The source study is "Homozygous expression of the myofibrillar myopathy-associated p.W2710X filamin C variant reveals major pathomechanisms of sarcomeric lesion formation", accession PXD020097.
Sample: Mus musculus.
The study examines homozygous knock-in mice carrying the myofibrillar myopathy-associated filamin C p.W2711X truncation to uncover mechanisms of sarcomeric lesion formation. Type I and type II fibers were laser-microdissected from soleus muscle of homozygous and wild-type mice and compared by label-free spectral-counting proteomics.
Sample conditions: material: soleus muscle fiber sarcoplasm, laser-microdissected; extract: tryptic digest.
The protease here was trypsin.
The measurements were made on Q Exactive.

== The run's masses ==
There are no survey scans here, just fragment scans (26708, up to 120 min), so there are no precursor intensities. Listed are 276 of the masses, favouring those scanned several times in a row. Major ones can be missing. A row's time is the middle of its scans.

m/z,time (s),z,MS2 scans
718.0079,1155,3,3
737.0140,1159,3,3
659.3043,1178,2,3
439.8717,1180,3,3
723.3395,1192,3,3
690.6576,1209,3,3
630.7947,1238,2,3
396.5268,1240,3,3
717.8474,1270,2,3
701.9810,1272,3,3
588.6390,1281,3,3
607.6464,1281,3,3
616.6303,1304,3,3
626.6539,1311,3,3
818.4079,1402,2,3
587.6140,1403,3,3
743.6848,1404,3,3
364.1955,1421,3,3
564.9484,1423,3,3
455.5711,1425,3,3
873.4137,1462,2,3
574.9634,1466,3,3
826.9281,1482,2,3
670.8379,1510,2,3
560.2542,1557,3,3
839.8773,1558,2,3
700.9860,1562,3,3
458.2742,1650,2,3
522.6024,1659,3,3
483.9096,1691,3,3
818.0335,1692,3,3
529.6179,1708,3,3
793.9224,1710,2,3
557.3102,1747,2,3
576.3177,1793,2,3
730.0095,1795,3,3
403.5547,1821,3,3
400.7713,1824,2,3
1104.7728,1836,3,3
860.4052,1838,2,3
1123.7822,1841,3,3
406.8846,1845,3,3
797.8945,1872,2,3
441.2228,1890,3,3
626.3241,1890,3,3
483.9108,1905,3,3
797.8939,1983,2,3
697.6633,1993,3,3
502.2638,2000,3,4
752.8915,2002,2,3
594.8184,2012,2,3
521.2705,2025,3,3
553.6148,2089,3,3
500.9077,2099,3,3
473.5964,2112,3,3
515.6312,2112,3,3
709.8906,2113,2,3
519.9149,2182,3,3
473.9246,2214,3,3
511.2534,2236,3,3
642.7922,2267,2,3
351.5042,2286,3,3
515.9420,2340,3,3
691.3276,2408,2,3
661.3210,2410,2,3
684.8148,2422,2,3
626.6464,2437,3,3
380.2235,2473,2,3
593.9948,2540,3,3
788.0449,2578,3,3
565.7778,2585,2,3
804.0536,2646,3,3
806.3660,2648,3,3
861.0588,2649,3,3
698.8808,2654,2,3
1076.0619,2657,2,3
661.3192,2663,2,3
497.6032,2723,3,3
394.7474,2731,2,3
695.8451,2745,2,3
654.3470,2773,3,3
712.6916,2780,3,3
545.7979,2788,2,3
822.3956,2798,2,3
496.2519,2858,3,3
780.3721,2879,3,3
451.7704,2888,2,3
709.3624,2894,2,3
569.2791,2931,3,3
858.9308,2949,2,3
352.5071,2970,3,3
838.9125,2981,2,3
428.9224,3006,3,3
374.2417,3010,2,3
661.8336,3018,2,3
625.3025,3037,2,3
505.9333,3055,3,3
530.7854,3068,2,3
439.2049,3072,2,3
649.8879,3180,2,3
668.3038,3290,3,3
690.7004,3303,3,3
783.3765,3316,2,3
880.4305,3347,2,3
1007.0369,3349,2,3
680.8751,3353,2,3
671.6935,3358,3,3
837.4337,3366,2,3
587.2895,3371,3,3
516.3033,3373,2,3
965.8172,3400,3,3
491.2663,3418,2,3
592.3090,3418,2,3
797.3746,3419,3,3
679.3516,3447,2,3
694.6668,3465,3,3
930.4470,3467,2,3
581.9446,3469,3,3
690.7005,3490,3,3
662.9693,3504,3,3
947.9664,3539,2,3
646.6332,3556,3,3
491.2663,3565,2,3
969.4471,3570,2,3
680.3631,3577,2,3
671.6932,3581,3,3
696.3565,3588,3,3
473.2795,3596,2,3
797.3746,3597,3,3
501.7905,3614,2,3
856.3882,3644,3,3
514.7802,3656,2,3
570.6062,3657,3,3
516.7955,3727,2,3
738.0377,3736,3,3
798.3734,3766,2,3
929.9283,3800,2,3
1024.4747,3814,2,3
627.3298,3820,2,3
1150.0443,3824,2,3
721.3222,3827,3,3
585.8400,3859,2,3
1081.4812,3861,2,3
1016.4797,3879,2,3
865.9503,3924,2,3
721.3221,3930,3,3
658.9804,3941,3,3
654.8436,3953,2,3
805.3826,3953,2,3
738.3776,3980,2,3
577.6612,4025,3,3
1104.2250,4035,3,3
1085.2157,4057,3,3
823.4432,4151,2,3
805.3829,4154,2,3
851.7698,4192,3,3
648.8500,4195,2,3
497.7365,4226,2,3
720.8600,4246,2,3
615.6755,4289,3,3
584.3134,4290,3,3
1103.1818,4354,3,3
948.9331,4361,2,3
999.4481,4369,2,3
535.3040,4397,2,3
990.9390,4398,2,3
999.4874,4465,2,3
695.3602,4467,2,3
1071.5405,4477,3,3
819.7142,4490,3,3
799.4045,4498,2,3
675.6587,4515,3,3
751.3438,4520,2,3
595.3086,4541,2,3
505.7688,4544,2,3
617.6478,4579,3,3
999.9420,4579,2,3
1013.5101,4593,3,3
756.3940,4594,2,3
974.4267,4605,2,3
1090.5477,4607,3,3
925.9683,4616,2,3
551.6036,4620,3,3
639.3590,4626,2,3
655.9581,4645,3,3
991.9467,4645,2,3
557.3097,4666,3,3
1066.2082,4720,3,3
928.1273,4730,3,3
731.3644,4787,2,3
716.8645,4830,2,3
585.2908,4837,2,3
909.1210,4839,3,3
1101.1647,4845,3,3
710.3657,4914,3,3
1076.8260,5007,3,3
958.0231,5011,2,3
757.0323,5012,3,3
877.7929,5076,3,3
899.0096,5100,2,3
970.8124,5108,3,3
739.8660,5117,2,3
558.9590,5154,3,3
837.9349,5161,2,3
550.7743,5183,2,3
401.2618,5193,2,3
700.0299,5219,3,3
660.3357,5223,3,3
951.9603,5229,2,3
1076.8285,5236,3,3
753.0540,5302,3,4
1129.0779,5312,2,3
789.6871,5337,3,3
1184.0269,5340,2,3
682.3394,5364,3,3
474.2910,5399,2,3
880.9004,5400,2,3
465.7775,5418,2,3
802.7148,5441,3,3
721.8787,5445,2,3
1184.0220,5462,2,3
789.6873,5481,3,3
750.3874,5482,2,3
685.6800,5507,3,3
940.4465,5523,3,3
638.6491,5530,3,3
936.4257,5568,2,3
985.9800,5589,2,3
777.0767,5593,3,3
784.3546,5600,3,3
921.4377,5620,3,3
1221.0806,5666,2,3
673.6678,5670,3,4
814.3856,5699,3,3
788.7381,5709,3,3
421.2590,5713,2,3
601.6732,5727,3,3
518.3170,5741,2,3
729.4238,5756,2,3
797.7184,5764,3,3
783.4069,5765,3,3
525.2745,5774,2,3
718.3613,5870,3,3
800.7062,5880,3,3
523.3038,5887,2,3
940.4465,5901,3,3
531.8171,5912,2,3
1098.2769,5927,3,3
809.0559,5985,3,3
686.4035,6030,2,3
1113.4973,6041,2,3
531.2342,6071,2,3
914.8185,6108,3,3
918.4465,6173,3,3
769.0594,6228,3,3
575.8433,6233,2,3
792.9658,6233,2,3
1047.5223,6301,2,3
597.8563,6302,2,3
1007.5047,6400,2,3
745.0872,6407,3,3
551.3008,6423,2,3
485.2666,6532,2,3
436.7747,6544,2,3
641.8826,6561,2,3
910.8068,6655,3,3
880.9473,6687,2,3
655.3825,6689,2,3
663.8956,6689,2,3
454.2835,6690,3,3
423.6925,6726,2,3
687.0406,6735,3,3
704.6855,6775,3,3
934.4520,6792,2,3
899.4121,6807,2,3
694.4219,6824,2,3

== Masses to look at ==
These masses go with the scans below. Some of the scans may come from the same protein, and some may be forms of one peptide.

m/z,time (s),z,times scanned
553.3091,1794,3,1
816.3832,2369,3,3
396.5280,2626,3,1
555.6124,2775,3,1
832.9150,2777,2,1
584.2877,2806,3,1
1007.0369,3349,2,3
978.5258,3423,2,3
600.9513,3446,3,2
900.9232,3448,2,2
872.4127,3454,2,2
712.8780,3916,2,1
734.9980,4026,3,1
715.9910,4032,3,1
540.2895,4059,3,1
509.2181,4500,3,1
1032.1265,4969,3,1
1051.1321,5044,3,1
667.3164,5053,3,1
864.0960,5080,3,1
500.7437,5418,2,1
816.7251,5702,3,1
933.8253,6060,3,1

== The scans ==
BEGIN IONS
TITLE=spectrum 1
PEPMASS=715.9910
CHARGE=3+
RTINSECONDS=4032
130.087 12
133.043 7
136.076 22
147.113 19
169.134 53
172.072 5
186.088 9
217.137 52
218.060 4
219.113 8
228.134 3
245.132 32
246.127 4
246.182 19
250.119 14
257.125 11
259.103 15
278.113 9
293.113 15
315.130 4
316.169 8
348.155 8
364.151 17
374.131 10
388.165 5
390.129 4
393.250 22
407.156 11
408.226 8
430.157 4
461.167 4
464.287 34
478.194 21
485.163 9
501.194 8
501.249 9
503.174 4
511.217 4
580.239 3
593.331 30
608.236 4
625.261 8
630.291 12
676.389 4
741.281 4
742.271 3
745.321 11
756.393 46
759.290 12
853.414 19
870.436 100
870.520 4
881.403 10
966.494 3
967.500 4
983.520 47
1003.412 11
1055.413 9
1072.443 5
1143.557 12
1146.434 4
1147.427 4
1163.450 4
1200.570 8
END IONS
Peak identities: 147.113 y1, 246.182 y2, 393.250 y3, 464.287 y4, 593.331 y5, 756.393 y6, 870.436 y7, 983.520 y8, 1143.557 y9, 1200.570 y10, 245.132 b2, 316.169 b3, 501.249 b5, 630.291 b6, 745.321 b7, 1003.412 b10, 1163.450 b11, 130.087 y1-NH3, 853.414 y7-NH3, 966.494 y8-NH3, 217.137 a2, 172.072 internal NG, 186.088 internal GQ, 218.060 internal GC[Carbamidomethyl], 219.113 internal AF, 228.134 internal IN, 250.119 internal NY-CO, 257.125 internal AGQ, 259.103 internal SNG, 278.113 internal NY, 293.113 internal YE, 315.130 internal GQE, 348.155 internal EAF, 364.151 internal YEA, 374.131 internal DSNG, 388.165 internal C[Carbamidomethyl]IN, 407.156 internal NYE, 430.157 internal GQED, 478.194 internal NYEA, 511.217 internal YEAF, 133.043 immonium C(cam), 136.076 immonium Y, 967.500 y8-NH3 13C
Sequence: LMAGQEDSNGC[Carbamidomethyl]INYEAFVK [0.99]
Protein: Myosin light chain 3 (Myl3, P09542)

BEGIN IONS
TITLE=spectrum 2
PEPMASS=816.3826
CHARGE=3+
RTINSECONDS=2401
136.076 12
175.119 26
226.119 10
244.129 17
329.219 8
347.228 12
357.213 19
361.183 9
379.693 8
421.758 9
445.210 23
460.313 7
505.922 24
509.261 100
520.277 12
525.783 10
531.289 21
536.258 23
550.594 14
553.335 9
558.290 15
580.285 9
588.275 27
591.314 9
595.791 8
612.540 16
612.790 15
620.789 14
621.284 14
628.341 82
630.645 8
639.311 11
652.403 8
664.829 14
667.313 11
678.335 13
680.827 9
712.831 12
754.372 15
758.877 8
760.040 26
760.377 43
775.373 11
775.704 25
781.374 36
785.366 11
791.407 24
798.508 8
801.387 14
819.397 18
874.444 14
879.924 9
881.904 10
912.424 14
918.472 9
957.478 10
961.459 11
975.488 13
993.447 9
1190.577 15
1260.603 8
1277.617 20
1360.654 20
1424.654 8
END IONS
Peak identities: nothing assigned
Sequence: no confident match

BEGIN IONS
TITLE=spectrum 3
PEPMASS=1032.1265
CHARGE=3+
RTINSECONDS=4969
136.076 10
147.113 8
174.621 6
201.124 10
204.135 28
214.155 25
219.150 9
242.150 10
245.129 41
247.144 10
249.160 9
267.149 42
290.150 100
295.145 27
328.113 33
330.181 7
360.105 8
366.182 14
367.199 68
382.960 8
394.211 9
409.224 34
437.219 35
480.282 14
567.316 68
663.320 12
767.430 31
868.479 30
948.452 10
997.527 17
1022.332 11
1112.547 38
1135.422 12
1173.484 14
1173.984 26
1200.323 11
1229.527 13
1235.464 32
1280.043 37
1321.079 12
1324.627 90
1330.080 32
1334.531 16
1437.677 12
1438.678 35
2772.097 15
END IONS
Peak identities: 147.113 y1, 204.135 y2, 367.199 y3, 480.282 y4, 567.316 y5, 767.430 y7, 868.479 y8, 997.527 y9, 1112.547 y10, 1324.627 y12, 1438.678 y13, 1229.527 y21^2, 1280.043 y22^2, 290.150 b3, 437.219 b4, 1321.079 y23-NH3^2, 409.224 a4, 201.124 internal VT, 219.150 internal FV-CO, 247.144 internal FV, 267.149 internal FF-CO, 295.145 internal FF, 328.113 internal PDD, 360.105 internal DED, 366.182 internal AFF, 394.211 internal FFV, 136.076 immonium Y
Sequence: AAFFVTLDEDSHC[Carbamidomethyl]YNPDDETSLSLYGK [0.99]
Protein: Carnitine O-palmitoyltransferase 1, muscle isoform (Cpt1b, Q924X2)

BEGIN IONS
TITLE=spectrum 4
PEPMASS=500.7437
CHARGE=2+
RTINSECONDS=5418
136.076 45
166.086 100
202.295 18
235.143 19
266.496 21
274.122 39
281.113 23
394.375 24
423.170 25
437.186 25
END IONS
Peak identities: 166.086 y1, 281.113 y2, 274.122 b2, 437.186 b3, 423.170 internal C[Carbamidomethyl]YV, 136.076 immonium Y
Sequence: LC[Carbamidomethyl]YVALDF [0.99]
Protein: Actin, alpha skeletal muscle (Acta1, P68134) (or a close relative)

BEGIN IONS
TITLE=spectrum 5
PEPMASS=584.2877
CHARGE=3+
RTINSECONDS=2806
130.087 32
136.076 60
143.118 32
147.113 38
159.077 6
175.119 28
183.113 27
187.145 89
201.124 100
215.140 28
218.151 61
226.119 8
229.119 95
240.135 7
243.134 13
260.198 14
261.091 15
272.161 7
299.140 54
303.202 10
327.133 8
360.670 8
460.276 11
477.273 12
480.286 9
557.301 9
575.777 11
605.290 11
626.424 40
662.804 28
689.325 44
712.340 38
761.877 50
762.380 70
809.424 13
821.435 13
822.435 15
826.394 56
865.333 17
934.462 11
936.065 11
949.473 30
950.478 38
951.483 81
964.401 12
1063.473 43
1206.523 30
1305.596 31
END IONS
Peak identities: 147.113 y1, 218.151 y2, 460.276 y4, 951.483 y7, 605.290 y9^2, 662.804 y10^2, 712.340 y11^2, 761.877 y12^2, 826.394 y13^2, 229.119 b2, 130.087 y1-NH3, 934.462 y7-NH3, 201.124 a2, 215.140 internal IE-CO, 243.134 internal IE, 136.076 immonium Y, 762.380 y12^2 13C
Sequence: VEVVDEERYD[Carbamidomethyl]IEAK [0.35] or VEVVDEE[Carbamidomethyl]RYDIEAK [0.15] or VEVVDE[Carbamidomethyl]ERYDIEAK [0.15] or VEVVDEERYDIE[Carbamidomethyl]AK [0.10]
Protein: Troponin I, slow skeletal muscle (Tnni1, Q9WUZ5), if the peptide is right

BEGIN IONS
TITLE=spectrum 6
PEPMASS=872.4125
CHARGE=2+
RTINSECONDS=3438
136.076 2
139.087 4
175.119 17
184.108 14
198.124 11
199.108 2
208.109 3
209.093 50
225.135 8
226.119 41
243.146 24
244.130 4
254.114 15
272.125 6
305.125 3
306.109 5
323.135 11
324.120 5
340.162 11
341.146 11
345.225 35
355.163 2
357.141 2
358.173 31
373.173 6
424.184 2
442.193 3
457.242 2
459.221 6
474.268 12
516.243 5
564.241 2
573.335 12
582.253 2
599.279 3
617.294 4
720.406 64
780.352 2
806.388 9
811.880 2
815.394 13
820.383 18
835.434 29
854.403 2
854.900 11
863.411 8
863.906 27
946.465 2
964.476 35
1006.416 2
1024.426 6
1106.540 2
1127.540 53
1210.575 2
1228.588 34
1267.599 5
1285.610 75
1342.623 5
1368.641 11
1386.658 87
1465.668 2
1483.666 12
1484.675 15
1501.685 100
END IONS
Peak identities: 175.119 y1, 345.225 y3, 474.268 y4, 573.335 y5, 720.406 y6, 835.434 y7, 964.476 y8, 1127.540 y9, 1228.588 y10, 1285.610 y11, 1386.658 y12, 1501.685 y13, 815.394 y14^2, 243.146 b2, 358.173 b3, 459.221 b4, 516.243 b5, 617.294 b6, 780.352 b7, 1024.426 b9, 457.242 y4-NH3, 946.465 y8-H2O, 1210.575 y10-H2O, 1267.599 y11-H2O, 1368.641 y12-H2O, 1483.666 y13-H2O, 806.388 y14-H2O^2, 225.135 b2-H2O, 226.119 b2-NH3, 340.162 b3-H2O, 341.146 b3-NH3, 442.193 b4-NH3, 599.279 b6-H2O, 1006.416 b9-H2O, 863.411 precursor-H2O^2, 863.906 precursor-NH3^2, 244.130 internal KD, 136.076 immonium Y, 1484.675 y13-H2O 13C
Sequence: NKDTGTYEDFVEGLR [0.99]
Protein: Myosin light chain 3 (Myl3, P09542)

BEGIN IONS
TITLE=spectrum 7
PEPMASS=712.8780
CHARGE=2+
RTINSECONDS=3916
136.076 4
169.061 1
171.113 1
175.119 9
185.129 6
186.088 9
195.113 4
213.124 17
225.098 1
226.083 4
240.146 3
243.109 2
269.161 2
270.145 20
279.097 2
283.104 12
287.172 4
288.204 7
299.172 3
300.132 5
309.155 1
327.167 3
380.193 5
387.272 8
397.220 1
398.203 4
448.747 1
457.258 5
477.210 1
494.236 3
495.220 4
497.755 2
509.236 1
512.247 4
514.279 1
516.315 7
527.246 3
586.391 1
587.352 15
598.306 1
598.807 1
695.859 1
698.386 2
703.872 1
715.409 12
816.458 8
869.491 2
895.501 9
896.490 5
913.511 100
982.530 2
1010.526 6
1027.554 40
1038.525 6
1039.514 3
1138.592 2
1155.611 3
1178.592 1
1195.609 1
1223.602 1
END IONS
Peak identities: 175.119 y1, 288.204 y2, 387.272 y3, 516.315 y4, 587.352 y5, 715.409 y6, 816.458 y7, 913.511 y8, 457.258 y8^2, 1027.554 y9, 514.279 y9^2, 1155.611 y10, 213.124 b2, 270.145 b3, 398.203 b4, 512.247 b5, 698.386 y6-NH3, 895.501 y8-H2O, 896.490 y8-NH3, 448.747 y8-NH3^2, 1010.526 y9-NH3, 1138.592 y10-NH3, 1195.609 y11-NH3, 598.306 y11-NH3^2, 195.113 b2-H2O, 380.193 b4-H2O, 494.236 b5-H2O, 495.220 b5-NH3, 185.129 a2, 703.872 precursor-H2O^2, 171.113 internal LG, 186.088 internal GQ, 243.109 internal QN, 299.172 internal LGQ, 300.132 internal GQN, 309.155 internal PTQ-H2O, 327.167 internal PTQ, 527.246 internal PTQAE, 598.807 y11-NH3^2 13C
Sequence: [Formyl]-ALGQNPTQAEVLR [0.75]
Protein: Myosin light chain 3 (Myl3, P09542), if the peptide is right

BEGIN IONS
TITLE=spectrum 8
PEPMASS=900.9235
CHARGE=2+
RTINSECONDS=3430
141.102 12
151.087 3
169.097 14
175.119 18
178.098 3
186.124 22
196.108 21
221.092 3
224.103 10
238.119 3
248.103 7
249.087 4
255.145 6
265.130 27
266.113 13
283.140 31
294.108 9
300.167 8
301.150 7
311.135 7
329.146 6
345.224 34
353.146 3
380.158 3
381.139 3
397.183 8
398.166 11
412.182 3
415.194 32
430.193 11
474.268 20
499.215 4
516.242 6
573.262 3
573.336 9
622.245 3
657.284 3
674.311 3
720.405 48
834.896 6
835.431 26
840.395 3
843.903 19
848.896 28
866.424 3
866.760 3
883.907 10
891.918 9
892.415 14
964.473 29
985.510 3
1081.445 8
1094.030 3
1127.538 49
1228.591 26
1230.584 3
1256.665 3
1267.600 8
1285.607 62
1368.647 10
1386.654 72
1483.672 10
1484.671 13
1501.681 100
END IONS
Peak identities: 175.119 y1, 345.224 y3, 474.268 y4, 573.336 y5, 720.405 y6, 835.431 y7, 964.473 y8, 1127.538 y9, 1228.591 y10, 1285.607 y11, 1386.654 y12, 1501.681 y13, 300.167 b2, 415.194 b3, 516.242 b4, 573.262 b5, 674.311 b6, 1081.445 b9, 1267.600 y11-H2O, 1368.647 y12-H2O, 1483.672 y13-H2O, 283.140 b2-NH3, 397.183 b3-H2O, 398.166 b3-NH3, 499.215 b4-NH3, 657.284 b6-NH3, 891.918 precursor-H2O^2, 892.415 precursor-NH3^2, 1484.671 y13-H2O 13C
Sequence: [Carbamidomethyl]-NKDTGTYEDFVEGLR [0.45] or NK[Carbamidomethyl]DTGTYEDFVEGLR [0.30]
Protein: Myosin light chain 3 (Myl3, P09542), if the peptide is right

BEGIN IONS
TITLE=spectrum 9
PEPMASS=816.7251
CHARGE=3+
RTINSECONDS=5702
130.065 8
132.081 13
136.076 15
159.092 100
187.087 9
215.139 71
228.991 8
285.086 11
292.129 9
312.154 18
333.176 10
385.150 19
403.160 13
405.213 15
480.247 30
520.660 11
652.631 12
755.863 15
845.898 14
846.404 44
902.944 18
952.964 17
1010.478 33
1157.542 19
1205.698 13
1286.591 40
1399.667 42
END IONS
Peak identities: 333.176 y3, 480.247 y4, 1157.542 y9, 1286.591 y10, 1399.667 y11, 845.898 y13^2, 952.964 y15^2, 1010.478 y16^2, 215.139 a2, 292.129 internal YQ, 385.150 internal WDT-H2O, 403.160 internal WDT, 405.213 internal LYQ, 136.076 immonium Y, 159.092 immonium W
Sequence: ELWDTLYQLETDKFE[Carbamidomethyl]FGEK [0.15] or ELWDTLYQLETDK[Carbamidomethyl]FEFGEK [0.15] or ELWDTLYQLETD[Carbamidomethyl]KFEFGEK [0.10]
Protein: Troponin T, fast skeletal muscle (Tnnt3, Q9QZ47), if the peptide is right

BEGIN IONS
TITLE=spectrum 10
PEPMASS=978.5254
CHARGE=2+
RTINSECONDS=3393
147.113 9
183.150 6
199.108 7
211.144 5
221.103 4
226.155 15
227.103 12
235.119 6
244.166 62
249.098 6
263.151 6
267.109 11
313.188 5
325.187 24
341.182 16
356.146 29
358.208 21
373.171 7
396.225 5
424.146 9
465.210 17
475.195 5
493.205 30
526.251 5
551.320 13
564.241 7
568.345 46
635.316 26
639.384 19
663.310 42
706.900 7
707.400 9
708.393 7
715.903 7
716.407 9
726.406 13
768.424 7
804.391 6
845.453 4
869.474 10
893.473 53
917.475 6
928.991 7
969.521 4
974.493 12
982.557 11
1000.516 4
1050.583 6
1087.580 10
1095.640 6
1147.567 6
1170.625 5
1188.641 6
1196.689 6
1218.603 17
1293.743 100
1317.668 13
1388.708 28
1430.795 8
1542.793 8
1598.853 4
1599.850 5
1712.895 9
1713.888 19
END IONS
Peak identities: 147.113 y1, 244.166 y2, 358.208 y3, 568.345 y5, 639.384 y6, 768.424 y7, 869.474 y8, 982.557 y9, 1095.640 y10, 1196.689 y11, 1293.743 y12, 1430.795 y13, 715.903 y13^2, 893.473 y16^2, 928.991 y17^2, 526.251 b5, 663.310 b6, 974.493 b9, 1087.580 b10, 1317.668 b12, 1388.708 b13, 1598.853 b15, 1712.895 b16, 226.155 y2-H2O, 341.182 y3-NH3, 551.320 y5-NH3, 706.900 y13-H2O^2, 1170.625 b11-H2O, 635.316 a6, 969.521 precursor-H2O^2, 183.150 internal PL-CO, 199.108 internal PT, 211.144 internal PL, 227.103 internal PE, 235.119 internal HP, 249.098 internal EH-H2O, 267.109 internal EH, 325.187 internal PLN, 356.146 internal PEE, 396.225 internal APLN, 465.210 internal EHPT, 493.205 internal PEEH, 707.400 y13-H2O^2 13C, 716.407 y13^2 13C, 1599.850 b15 13C
Sequence: VAPEEHPTLLTEAPLNPK [0.99]
Protein: Actin, alpha skeletal muscle (Acta1, P68134) (or a close relative)

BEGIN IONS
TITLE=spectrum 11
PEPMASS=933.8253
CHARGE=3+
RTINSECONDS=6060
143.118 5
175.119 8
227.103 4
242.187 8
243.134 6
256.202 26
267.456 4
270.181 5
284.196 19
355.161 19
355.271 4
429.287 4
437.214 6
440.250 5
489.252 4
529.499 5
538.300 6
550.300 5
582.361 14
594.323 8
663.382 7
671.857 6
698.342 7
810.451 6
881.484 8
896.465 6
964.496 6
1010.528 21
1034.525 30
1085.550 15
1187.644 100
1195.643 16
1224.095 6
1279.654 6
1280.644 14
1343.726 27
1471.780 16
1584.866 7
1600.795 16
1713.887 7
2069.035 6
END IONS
Peak identities: 175.119 y1, 437.214 y3, 550.300 y4, 663.382 y5, 810.451 y6, 881.484 y7, 1010.528 y8, 1195.643 y9, 671.857 y10^2, 1600.795 y12, 1713.887 y13, 1034.525 y16^2, 1279.654 y20^2, 242.187 b2, 355.271 b3, 355.161 internal PEQ
Sequence: IKIEFTPEQIEEFK[Carbamidomethyl]EAFLLFDR [0.85]
Protein: Myosin light chain 3 (Myl3, P09542)

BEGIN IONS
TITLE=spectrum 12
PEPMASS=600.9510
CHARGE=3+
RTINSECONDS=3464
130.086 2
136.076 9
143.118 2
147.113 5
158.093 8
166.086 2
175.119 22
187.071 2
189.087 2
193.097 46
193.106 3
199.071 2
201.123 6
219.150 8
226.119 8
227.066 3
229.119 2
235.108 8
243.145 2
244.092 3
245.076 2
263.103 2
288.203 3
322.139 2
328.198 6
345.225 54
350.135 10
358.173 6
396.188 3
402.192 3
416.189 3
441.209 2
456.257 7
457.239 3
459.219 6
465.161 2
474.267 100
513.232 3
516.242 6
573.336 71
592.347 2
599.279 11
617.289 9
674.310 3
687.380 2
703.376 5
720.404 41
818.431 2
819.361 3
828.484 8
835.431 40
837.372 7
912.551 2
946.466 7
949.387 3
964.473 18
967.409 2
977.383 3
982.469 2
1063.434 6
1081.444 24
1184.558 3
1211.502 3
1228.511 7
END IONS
Peak identities: nothing assigned
Sequence: no reliable match

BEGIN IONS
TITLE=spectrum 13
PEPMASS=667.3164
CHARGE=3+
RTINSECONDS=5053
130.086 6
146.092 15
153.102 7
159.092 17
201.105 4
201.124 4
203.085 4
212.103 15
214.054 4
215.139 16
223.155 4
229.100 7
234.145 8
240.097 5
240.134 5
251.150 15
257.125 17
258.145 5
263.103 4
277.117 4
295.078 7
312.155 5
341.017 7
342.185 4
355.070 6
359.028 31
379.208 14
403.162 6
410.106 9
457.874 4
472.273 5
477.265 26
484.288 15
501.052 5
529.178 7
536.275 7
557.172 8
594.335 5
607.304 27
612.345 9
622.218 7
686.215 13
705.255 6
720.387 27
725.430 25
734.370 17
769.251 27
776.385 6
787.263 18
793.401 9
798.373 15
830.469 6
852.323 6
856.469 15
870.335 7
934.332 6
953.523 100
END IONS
Peak identities: 234.145 y2, 484.288 y4, 612.345 y5, 725.430 y6, 856.469 y7, 953.523 y8, 477.265 y8^2, 295.078 b2, 410.106 b3, 557.172 b4, 686.215 b5, 787.263 b6, 934.332 b7, 130.086 y1-NH3, 594.335 y5-H2O, 622.218 b5-CH4SO, 769.251 b6-H2O, 870.335 b7-CH4SO, 529.178 a4, 201.105 internal PM-CO, 201.124 internal IS, 223.155 internal HI-CO, 229.100 internal PM, 251.150 internal HI, 263.103 internal DF, 277.117 internal FE, 342.185 internal LPM, 379.208 internal LQH, 607.304 internal PMLQH, 720.387 internal PMLQHI
Sequence: M[Oxidation]M[Oxidation]DFETFLPMLQHISK [0.99]
Protein: Myosin light chain 3 (Myl3, P09542)

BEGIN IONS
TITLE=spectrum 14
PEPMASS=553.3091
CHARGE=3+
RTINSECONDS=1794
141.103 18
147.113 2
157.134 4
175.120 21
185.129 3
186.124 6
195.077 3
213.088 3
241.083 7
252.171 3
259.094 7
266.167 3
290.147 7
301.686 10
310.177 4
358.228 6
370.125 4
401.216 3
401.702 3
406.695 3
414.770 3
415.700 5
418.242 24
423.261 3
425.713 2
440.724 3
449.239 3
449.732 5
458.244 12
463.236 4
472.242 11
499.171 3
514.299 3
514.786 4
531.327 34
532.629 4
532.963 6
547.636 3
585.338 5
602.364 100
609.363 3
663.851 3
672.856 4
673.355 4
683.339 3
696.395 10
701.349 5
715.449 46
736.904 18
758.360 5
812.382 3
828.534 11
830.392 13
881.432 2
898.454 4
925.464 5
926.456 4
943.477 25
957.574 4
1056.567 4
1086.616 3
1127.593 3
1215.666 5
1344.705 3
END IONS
Peak identities: 147.113 y1, 531.327 y4, 266.167 y4^2, 602.364 y5, 301.686 y5^2, 715.449 y6, 358.228 y6^2, 828.534 y7, 414.770 y7^2, 736.904 y12^2, 186.124 b2, 415.700 b7^2, 943.477 b8, 472.242 b8^2, 1056.567 b9, 514.299 y4-NH3, 585.338 y5-NH3, 406.695 b7-H2O^2, 926.456 b8-NH3, 547.636 precursor-NH3^3, 157.134 internal LA-CO, 185.129 internal LA
Sequence: KGC[Carbamidomethyl]LWANLLARIDK [0.75]

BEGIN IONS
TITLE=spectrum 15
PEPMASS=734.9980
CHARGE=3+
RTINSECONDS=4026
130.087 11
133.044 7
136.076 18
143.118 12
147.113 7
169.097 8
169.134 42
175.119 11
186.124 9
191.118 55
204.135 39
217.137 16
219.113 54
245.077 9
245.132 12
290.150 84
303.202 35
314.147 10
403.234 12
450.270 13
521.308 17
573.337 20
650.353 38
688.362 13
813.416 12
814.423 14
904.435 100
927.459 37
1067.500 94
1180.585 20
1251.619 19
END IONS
Peak identities: nothing assigned
Sequence: no confident match

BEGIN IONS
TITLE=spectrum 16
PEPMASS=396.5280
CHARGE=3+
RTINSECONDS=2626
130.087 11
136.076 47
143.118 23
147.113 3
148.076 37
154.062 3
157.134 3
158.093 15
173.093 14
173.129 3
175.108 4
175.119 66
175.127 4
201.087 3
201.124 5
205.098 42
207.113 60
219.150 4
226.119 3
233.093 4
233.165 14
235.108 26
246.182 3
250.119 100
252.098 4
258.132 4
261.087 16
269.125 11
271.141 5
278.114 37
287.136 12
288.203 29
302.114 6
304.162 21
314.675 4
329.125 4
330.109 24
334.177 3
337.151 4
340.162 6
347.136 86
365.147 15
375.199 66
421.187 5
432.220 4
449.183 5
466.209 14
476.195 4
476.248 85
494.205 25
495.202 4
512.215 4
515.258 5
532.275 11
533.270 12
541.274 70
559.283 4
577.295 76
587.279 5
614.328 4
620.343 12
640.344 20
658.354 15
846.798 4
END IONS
Peak identities: 175.119 y1, 304.162 y2, 375.199 y3, 476.248 y4, 577.295 y5, 278.114 b2, 365.147 b3, 512.215 b4, 158.093 y1-NH3, 287.136 y2-NH3, 559.283 y5-H2O, 658.354 y6-H2O, 347.136 b3-H2O, 494.205 b4-H2O, 250.119 a2, 337.151 a3, 173.093 internal TA, 173.129 internal VT-CO, 201.087 internal AE, 201.124 internal VT, 207.113 internal SF-CO, 235.108 internal SF, 334.177 internal SFV, 136.076 immonium Y
Sequence: [Carbamidomethyl]-GYSFVTTAER [0.70]
Protein: Actin, alpha skeletal muscle (Acta1, P68134) (or a close relative), if the peptide is right

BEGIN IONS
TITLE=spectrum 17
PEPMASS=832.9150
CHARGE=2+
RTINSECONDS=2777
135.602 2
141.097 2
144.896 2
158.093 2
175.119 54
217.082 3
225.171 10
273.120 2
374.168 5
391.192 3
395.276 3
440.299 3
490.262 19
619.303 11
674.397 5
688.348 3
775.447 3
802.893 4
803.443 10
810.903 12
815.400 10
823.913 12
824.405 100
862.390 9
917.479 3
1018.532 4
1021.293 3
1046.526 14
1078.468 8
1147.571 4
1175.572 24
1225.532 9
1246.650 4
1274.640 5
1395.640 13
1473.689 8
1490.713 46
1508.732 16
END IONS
Peak identities: 175.119 y1, 391.192 y3, 490.262 y4, 619.303 y5, 862.390 y7, 1078.468 y9, 1225.532 y10, 1395.640 y12, 1508.732 y13, 440.299 b4, 674.397 b6, 803.443 b7, 917.479 b8, 1046.526 b9, 1175.572 b10, 1274.640 b11, 688.348 b12^2, 1490.713 b13, 158.093 y1-NH3, 273.120 y2-NH3, 374.168 y3-NH3, 1473.689 b13-NH3, 775.447 a7, 1018.532 a9, 1147.571 a10, 1246.650 a11, 823.913 precursor-H2O^2, 824.405 precursor-NH3^2, 217.082 internal SE
Sequence: RIGIFSENEEVTDR [0.99]
Protein: Sarcoplasmic/endoplasmic reticulum calcium ATPase 1 (Atp2a1, Q8R429)

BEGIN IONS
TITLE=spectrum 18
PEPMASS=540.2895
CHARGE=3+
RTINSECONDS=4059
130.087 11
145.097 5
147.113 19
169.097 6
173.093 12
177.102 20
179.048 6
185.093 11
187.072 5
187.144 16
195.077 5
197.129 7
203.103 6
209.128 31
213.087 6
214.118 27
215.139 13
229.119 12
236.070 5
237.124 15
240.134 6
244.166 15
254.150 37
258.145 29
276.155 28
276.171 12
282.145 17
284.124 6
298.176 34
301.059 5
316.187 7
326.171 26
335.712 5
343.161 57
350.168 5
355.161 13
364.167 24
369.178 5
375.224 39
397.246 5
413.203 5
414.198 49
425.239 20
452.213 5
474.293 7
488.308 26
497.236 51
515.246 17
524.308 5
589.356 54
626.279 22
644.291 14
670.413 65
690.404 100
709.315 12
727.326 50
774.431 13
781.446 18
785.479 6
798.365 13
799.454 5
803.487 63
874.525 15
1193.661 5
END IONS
Peak identities: 147.113 y1, 276.155 y2, 375.224 y3, 488.308 y4, 589.356 y5, 690.404 y6, 803.487 y7, 874.525 y8, 214.118 b2, 343.161 b3, 414.198 b4, 515.246 b5, 644.291 b6, 130.087 y1-NH3, 258.145 y2-H2O, 785.479 y7-H2O, 497.236 b5-H2O, 626.279 b6-H2O, 727.326 b7-H2O, 798.365 b8-H2O, 145.097 internal AT-CO, 173.093 internal AT, 185.093 internal TT-H2O, 187.072 internal GE, 187.144 internal LT-CO, 197.129 internal LT-H2O, 203.103 internal TT, 215.139 internal LT, 229.119 internal VE, 298.176 internal LTT-H2O, 316.187 internal LTT
Sequence: [Carbamidomethyl]-VGEATETALTTLVEK [0.75]
Protein: Sarcoplasmic/endoplasmic reticulum calcium ATPase 1 (Atp2a1, Q8R429), if the peptide is right

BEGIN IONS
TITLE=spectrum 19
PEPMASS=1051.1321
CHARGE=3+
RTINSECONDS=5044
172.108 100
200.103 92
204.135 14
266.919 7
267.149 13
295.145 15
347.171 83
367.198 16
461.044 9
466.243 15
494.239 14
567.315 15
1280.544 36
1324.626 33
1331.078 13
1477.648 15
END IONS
Peak identities: 204.135 y2, 367.198 y3, 567.315 y5, 1324.626 y12, 200.103 b2, 347.171 b3, 494.239 b4, 172.108 a2, 466.243 a4, 267.149 internal FF-CO, 295.145 internal FF
Sequence: [Carbamidomethyl]-AAFFVTLDEDSHC[Carbamidomethyl]YNPDDETSLSLYGK [0.40]
Protein: Carnitine O-palmitoyltransferase 1, muscle isoform (Cpt1b, Q924X2), if the peptide is right

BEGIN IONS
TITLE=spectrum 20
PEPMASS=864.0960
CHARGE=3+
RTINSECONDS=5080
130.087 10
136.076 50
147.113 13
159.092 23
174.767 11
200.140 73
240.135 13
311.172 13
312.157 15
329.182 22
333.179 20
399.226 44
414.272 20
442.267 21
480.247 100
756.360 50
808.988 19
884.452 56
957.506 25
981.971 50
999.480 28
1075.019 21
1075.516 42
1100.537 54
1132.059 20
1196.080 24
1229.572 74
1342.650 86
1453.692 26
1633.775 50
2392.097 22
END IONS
Peak identities: 147.113 y1, 333.179 y3, 480.247 y4, 756.360 y6, 884.452 y7, 999.480 y8, 1100.537 y9, 1229.572 y10, 1342.650 y11, 1633.775 y13, 981.971 y16^2, 1075.019 y17^2, 1196.080 y19^2, 200.140 b2, 329.182 b3, 442.267 b4, 957.506 b8, 130.087 y1-NH3, 1453.692 y12-NH3, 311.172 b3-H2O, 312.157 b3-NH3, 414.272 a4, 136.076 immonium Y, 159.092 immonium W, 1075.516 y17^2 13C
Sequence: AKELWDTLYQLETDKFEFGEK [0.99]
Protein: Troponin T, fast skeletal muscle (Tnnt3, Q9QZ47)

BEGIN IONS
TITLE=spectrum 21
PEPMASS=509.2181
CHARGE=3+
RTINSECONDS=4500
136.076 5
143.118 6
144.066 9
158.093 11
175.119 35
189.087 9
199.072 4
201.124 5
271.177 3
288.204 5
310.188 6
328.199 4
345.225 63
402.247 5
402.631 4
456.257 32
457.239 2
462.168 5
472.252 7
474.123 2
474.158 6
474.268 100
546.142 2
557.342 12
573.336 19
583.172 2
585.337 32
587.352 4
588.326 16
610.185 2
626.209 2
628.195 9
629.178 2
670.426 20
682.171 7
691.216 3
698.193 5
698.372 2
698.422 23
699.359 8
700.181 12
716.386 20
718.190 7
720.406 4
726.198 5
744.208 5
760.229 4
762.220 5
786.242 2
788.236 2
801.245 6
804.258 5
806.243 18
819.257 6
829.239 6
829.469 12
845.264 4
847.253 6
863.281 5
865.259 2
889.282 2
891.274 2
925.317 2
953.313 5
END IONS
Compared with scan 6, the neutral mass is about 218.18 Da lighter. The peaks in common include that scan's y1, y3, y4, y5 and y6. Moved by the same mass: that scan's b9 to 806.243 (b7 here).
Peak identities: 175.119 y1, 288.204 y2, 345.225 y3, 474.268 y4, 573.336 y5, 720.406 y6, 691.216 b6, 806.243 b7, 953.313 b8, 158.093 y1-NH3, 271.177 y2-NH3, 328.199 y3-NH3, 456.257 y4-H2O, 457.239 y4-NH3, 199.072 b2-H2O, 788.236 b7-H2O, 189.087 a2, 925.317 a8, 136.076 immonium Y
Sequence: DTGTYEDFVEGLR, carrying an aluminium ion in place of three protons (+23.958 Da) at an undetermined site [0.90]
Protein: Myosin light chain 3 (Myl3, P09542)

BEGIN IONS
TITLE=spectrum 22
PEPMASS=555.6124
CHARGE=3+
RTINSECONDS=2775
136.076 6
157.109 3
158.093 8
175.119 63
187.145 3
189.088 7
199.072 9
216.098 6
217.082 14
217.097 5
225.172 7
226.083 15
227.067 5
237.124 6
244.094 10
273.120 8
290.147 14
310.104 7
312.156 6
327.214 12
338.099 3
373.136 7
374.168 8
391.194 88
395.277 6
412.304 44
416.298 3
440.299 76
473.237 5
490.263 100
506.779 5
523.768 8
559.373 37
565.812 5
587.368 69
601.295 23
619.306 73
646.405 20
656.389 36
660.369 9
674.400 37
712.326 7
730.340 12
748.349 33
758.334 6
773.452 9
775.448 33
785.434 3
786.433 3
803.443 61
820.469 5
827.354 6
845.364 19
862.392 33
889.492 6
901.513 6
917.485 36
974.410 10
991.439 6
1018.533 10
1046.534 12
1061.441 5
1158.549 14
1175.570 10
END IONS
The same neutral mass as scan 17, at another charge and at about the same time. Shared peaks include that scan's b8, b9, b10, y1, y3, y4, y5 and y7.
Peak identities: 175.119 y1, 290.147 y2, 391.194 y3, 490.263 y4, 619.306 y5, 748.349 y6, 862.392 y7, 991.439 y8, 327.214 b3, 440.299 b4, 587.368 b5, 674.400 b6, 803.443 b7, 917.485 b8, 1046.534 b9, 523.768 b9^2, 1175.570 b10, 157.109 y1-H2O, 158.093 y1-NH3, 273.120 y2-NH3, 374.168 y3-NH3, 473.237 y4-NH3, 237.124 y4-NH3^2, 601.295 y5-H2O, 730.340 y6-H2O, 845.364 y7-NH3, 974.410 y8-NH3, 1061.441 y9-NH3, 656.389 b6-H2O, 785.434 b7-H2O, 1158.549 b10-NH3, 412.304 a4, 559.373 a5, 646.405 a6, 775.448 a7, 889.492 a8, 1018.533 a9, 189.088 internal SE-CO, 199.072 internal SE-H2O, 216.098 internal EN-CO, 217.082 internal SE, 226.083 internal EN-H2O, 244.094 internal EN, 373.136 internal ENE
Sequence: RIGIFSENEEVTDR [0.99]
Protein: Sarcoplasmic/endoplasmic reticulum calcium ATPase 1 (Atp2a1, Q8R429)

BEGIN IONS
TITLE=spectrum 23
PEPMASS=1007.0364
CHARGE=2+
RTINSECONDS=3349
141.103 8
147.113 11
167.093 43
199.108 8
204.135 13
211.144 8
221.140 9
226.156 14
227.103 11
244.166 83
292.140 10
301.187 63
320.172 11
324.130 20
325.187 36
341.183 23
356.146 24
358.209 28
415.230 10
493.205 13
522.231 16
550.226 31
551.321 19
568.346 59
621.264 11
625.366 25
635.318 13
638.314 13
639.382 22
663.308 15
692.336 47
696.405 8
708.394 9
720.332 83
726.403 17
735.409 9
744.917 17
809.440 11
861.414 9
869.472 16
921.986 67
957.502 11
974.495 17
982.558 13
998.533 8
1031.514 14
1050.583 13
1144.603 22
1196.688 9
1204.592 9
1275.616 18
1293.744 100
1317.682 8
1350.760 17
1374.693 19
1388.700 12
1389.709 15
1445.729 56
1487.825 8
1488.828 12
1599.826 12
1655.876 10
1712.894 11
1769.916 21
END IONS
Compared with scan 10, this peptide measures about 57.02 Da heavier. Recurring here: that scan's y2, y3, y5, y6, y8, y9, y11 and y12. Shifted by that mass: scan 10's b6 to 720.332, b9 to 1031.514, b10 to 1144.603, b12 to 1374.693, b13 to 1445.729.
Peak identities: 147.113 y1, 244.166 y2, 358.209 y3, 568.346 y5, 639.382 y6, 869.472 y8, 982.558 y9, 1196.688 y11, 1293.744 y12, 1487.825 y13, 921.986 y16^2, 957.502 y17^2, 720.332 b6, 1031.514 b9, 1144.603 b10, 1374.693 b12, 1445.729 b13, 1655.876 b15, 1769.916 b16, 226.156 y2-H2O, 341.183 y3-NH3, 551.321 y5-NH3, 735.409 y13-H2O^2, 1599.826 y14-NH3, 692.336 a6, 998.533 precursor-NH3^2, 199.108 internal PT, 211.144 internal PL, 227.103 internal PE, 292.140 internal H[Carbamidomethyl]P, 324.130 internal EH[Carbamidomethyl], 325.187 internal PLN, 356.146 internal PEE, 522.231 internal EH[Carbamidomethyl]PT, 550.226 internal PEEH[Carbamidomethyl], 1488.828 y13 13C
Sequence: VAPEEH[Carbamidomethyl]PTLLTEAPLNPK [0.70]
Protein: Actin, alpha skeletal muscle (Acta1, P68134) (or a close relative), if the peptide is right

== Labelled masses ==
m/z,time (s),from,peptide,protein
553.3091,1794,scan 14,KGC[Carbamidomethyl]LWANLLARIDK (uncertain),-
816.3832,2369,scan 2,unassigned,-
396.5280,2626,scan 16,[Carbamidomethyl]-GYSFVTTAER (uncertain),"Acta1 (or a close relative), if the peptide is right"
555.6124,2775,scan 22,RIGIFSENEEVTDR,Atp2a1
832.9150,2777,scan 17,RIGIFSENEEVTDR,Atp2a1
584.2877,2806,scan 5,VEVVDEERYD[Carbamidomethyl]IEAK (only a guess),"Tnni1, if the peptide is right"
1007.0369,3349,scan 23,VAPEEH[Carbamidomethyl]PTLLTEAPLNPK (uncertain),"Acta1 (or a close relative), if the peptide is right"
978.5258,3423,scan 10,VAPEEHPTLLTEAPLNPK,Acta1 (or a close relative)
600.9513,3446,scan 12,unassigned,-
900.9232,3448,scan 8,[Carbamidomethyl]-NKDTGTYEDFVEGLR (only a guess),"Myl3, if the peptide is right"
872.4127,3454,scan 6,NKDTGTYEDFVEGLR,Myl3
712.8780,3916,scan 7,[Formyl]-ALGQNPTQAEVLR (uncertain),"Myl3, if the peptide is right"
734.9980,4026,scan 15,unassigned,-
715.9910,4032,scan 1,LMAGQEDSNGC[Carbamidomethyl]INYEAFVK,Myl3
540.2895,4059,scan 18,[Carbamidomethyl]-VGEATETALTTLVEK (uncertain),"Atp2a1, if the peptide is right"
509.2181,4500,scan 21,DTGTYEDFVEGLR + an aluminium ion in place of three protons (+23.958 Da) (site open),Myl3
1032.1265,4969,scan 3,AAFFVTLDEDSHC[Carbamidomethyl]YNPDDETSLSLYGK,Cpt1b
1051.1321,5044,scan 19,[Carbamidomethyl]-AAFFVTLDEDSHC[Carbamidomethyl]YNPDDETSLSLYGK (only a guess),"Cpt1b, if the peptide is right"
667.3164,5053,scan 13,M[Oxidation]M[Oxidation]DFETFLPMLQHISK,Myl3
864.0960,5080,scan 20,AKELWDTLYQLETDKFEFGEK,Tnnt3
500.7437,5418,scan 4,LC[Carbamidomethyl]YVALDF,Acta1 (or a close relative)
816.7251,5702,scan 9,ELWDTLYQLETDKFE[Carbamidomethyl]FGEK (only a guess),"Tnnt3, if the peptide is right"
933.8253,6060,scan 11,IKIEFTPEQIEEFK[Carbamidomethyl]EAFLLFDR,Myl3

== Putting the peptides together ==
- Scans 1, 6, 11, 13 and 21: 5 peptides of Myosin light chain 3 (Myl3, P09542). These scans cover residues 51-72, 117-147 and 181-199 of its 204 residues. Scans 7 and 8 may belong here too.
- Scans 4 and 10: 2 peptides of Actin, alpha skeletal muscle (Acta1, P68134). These scans cover residues 98-115 and 218-225 of its 377 residues. Each could also come from a close relative. Scans 16 and 23 may belong here too.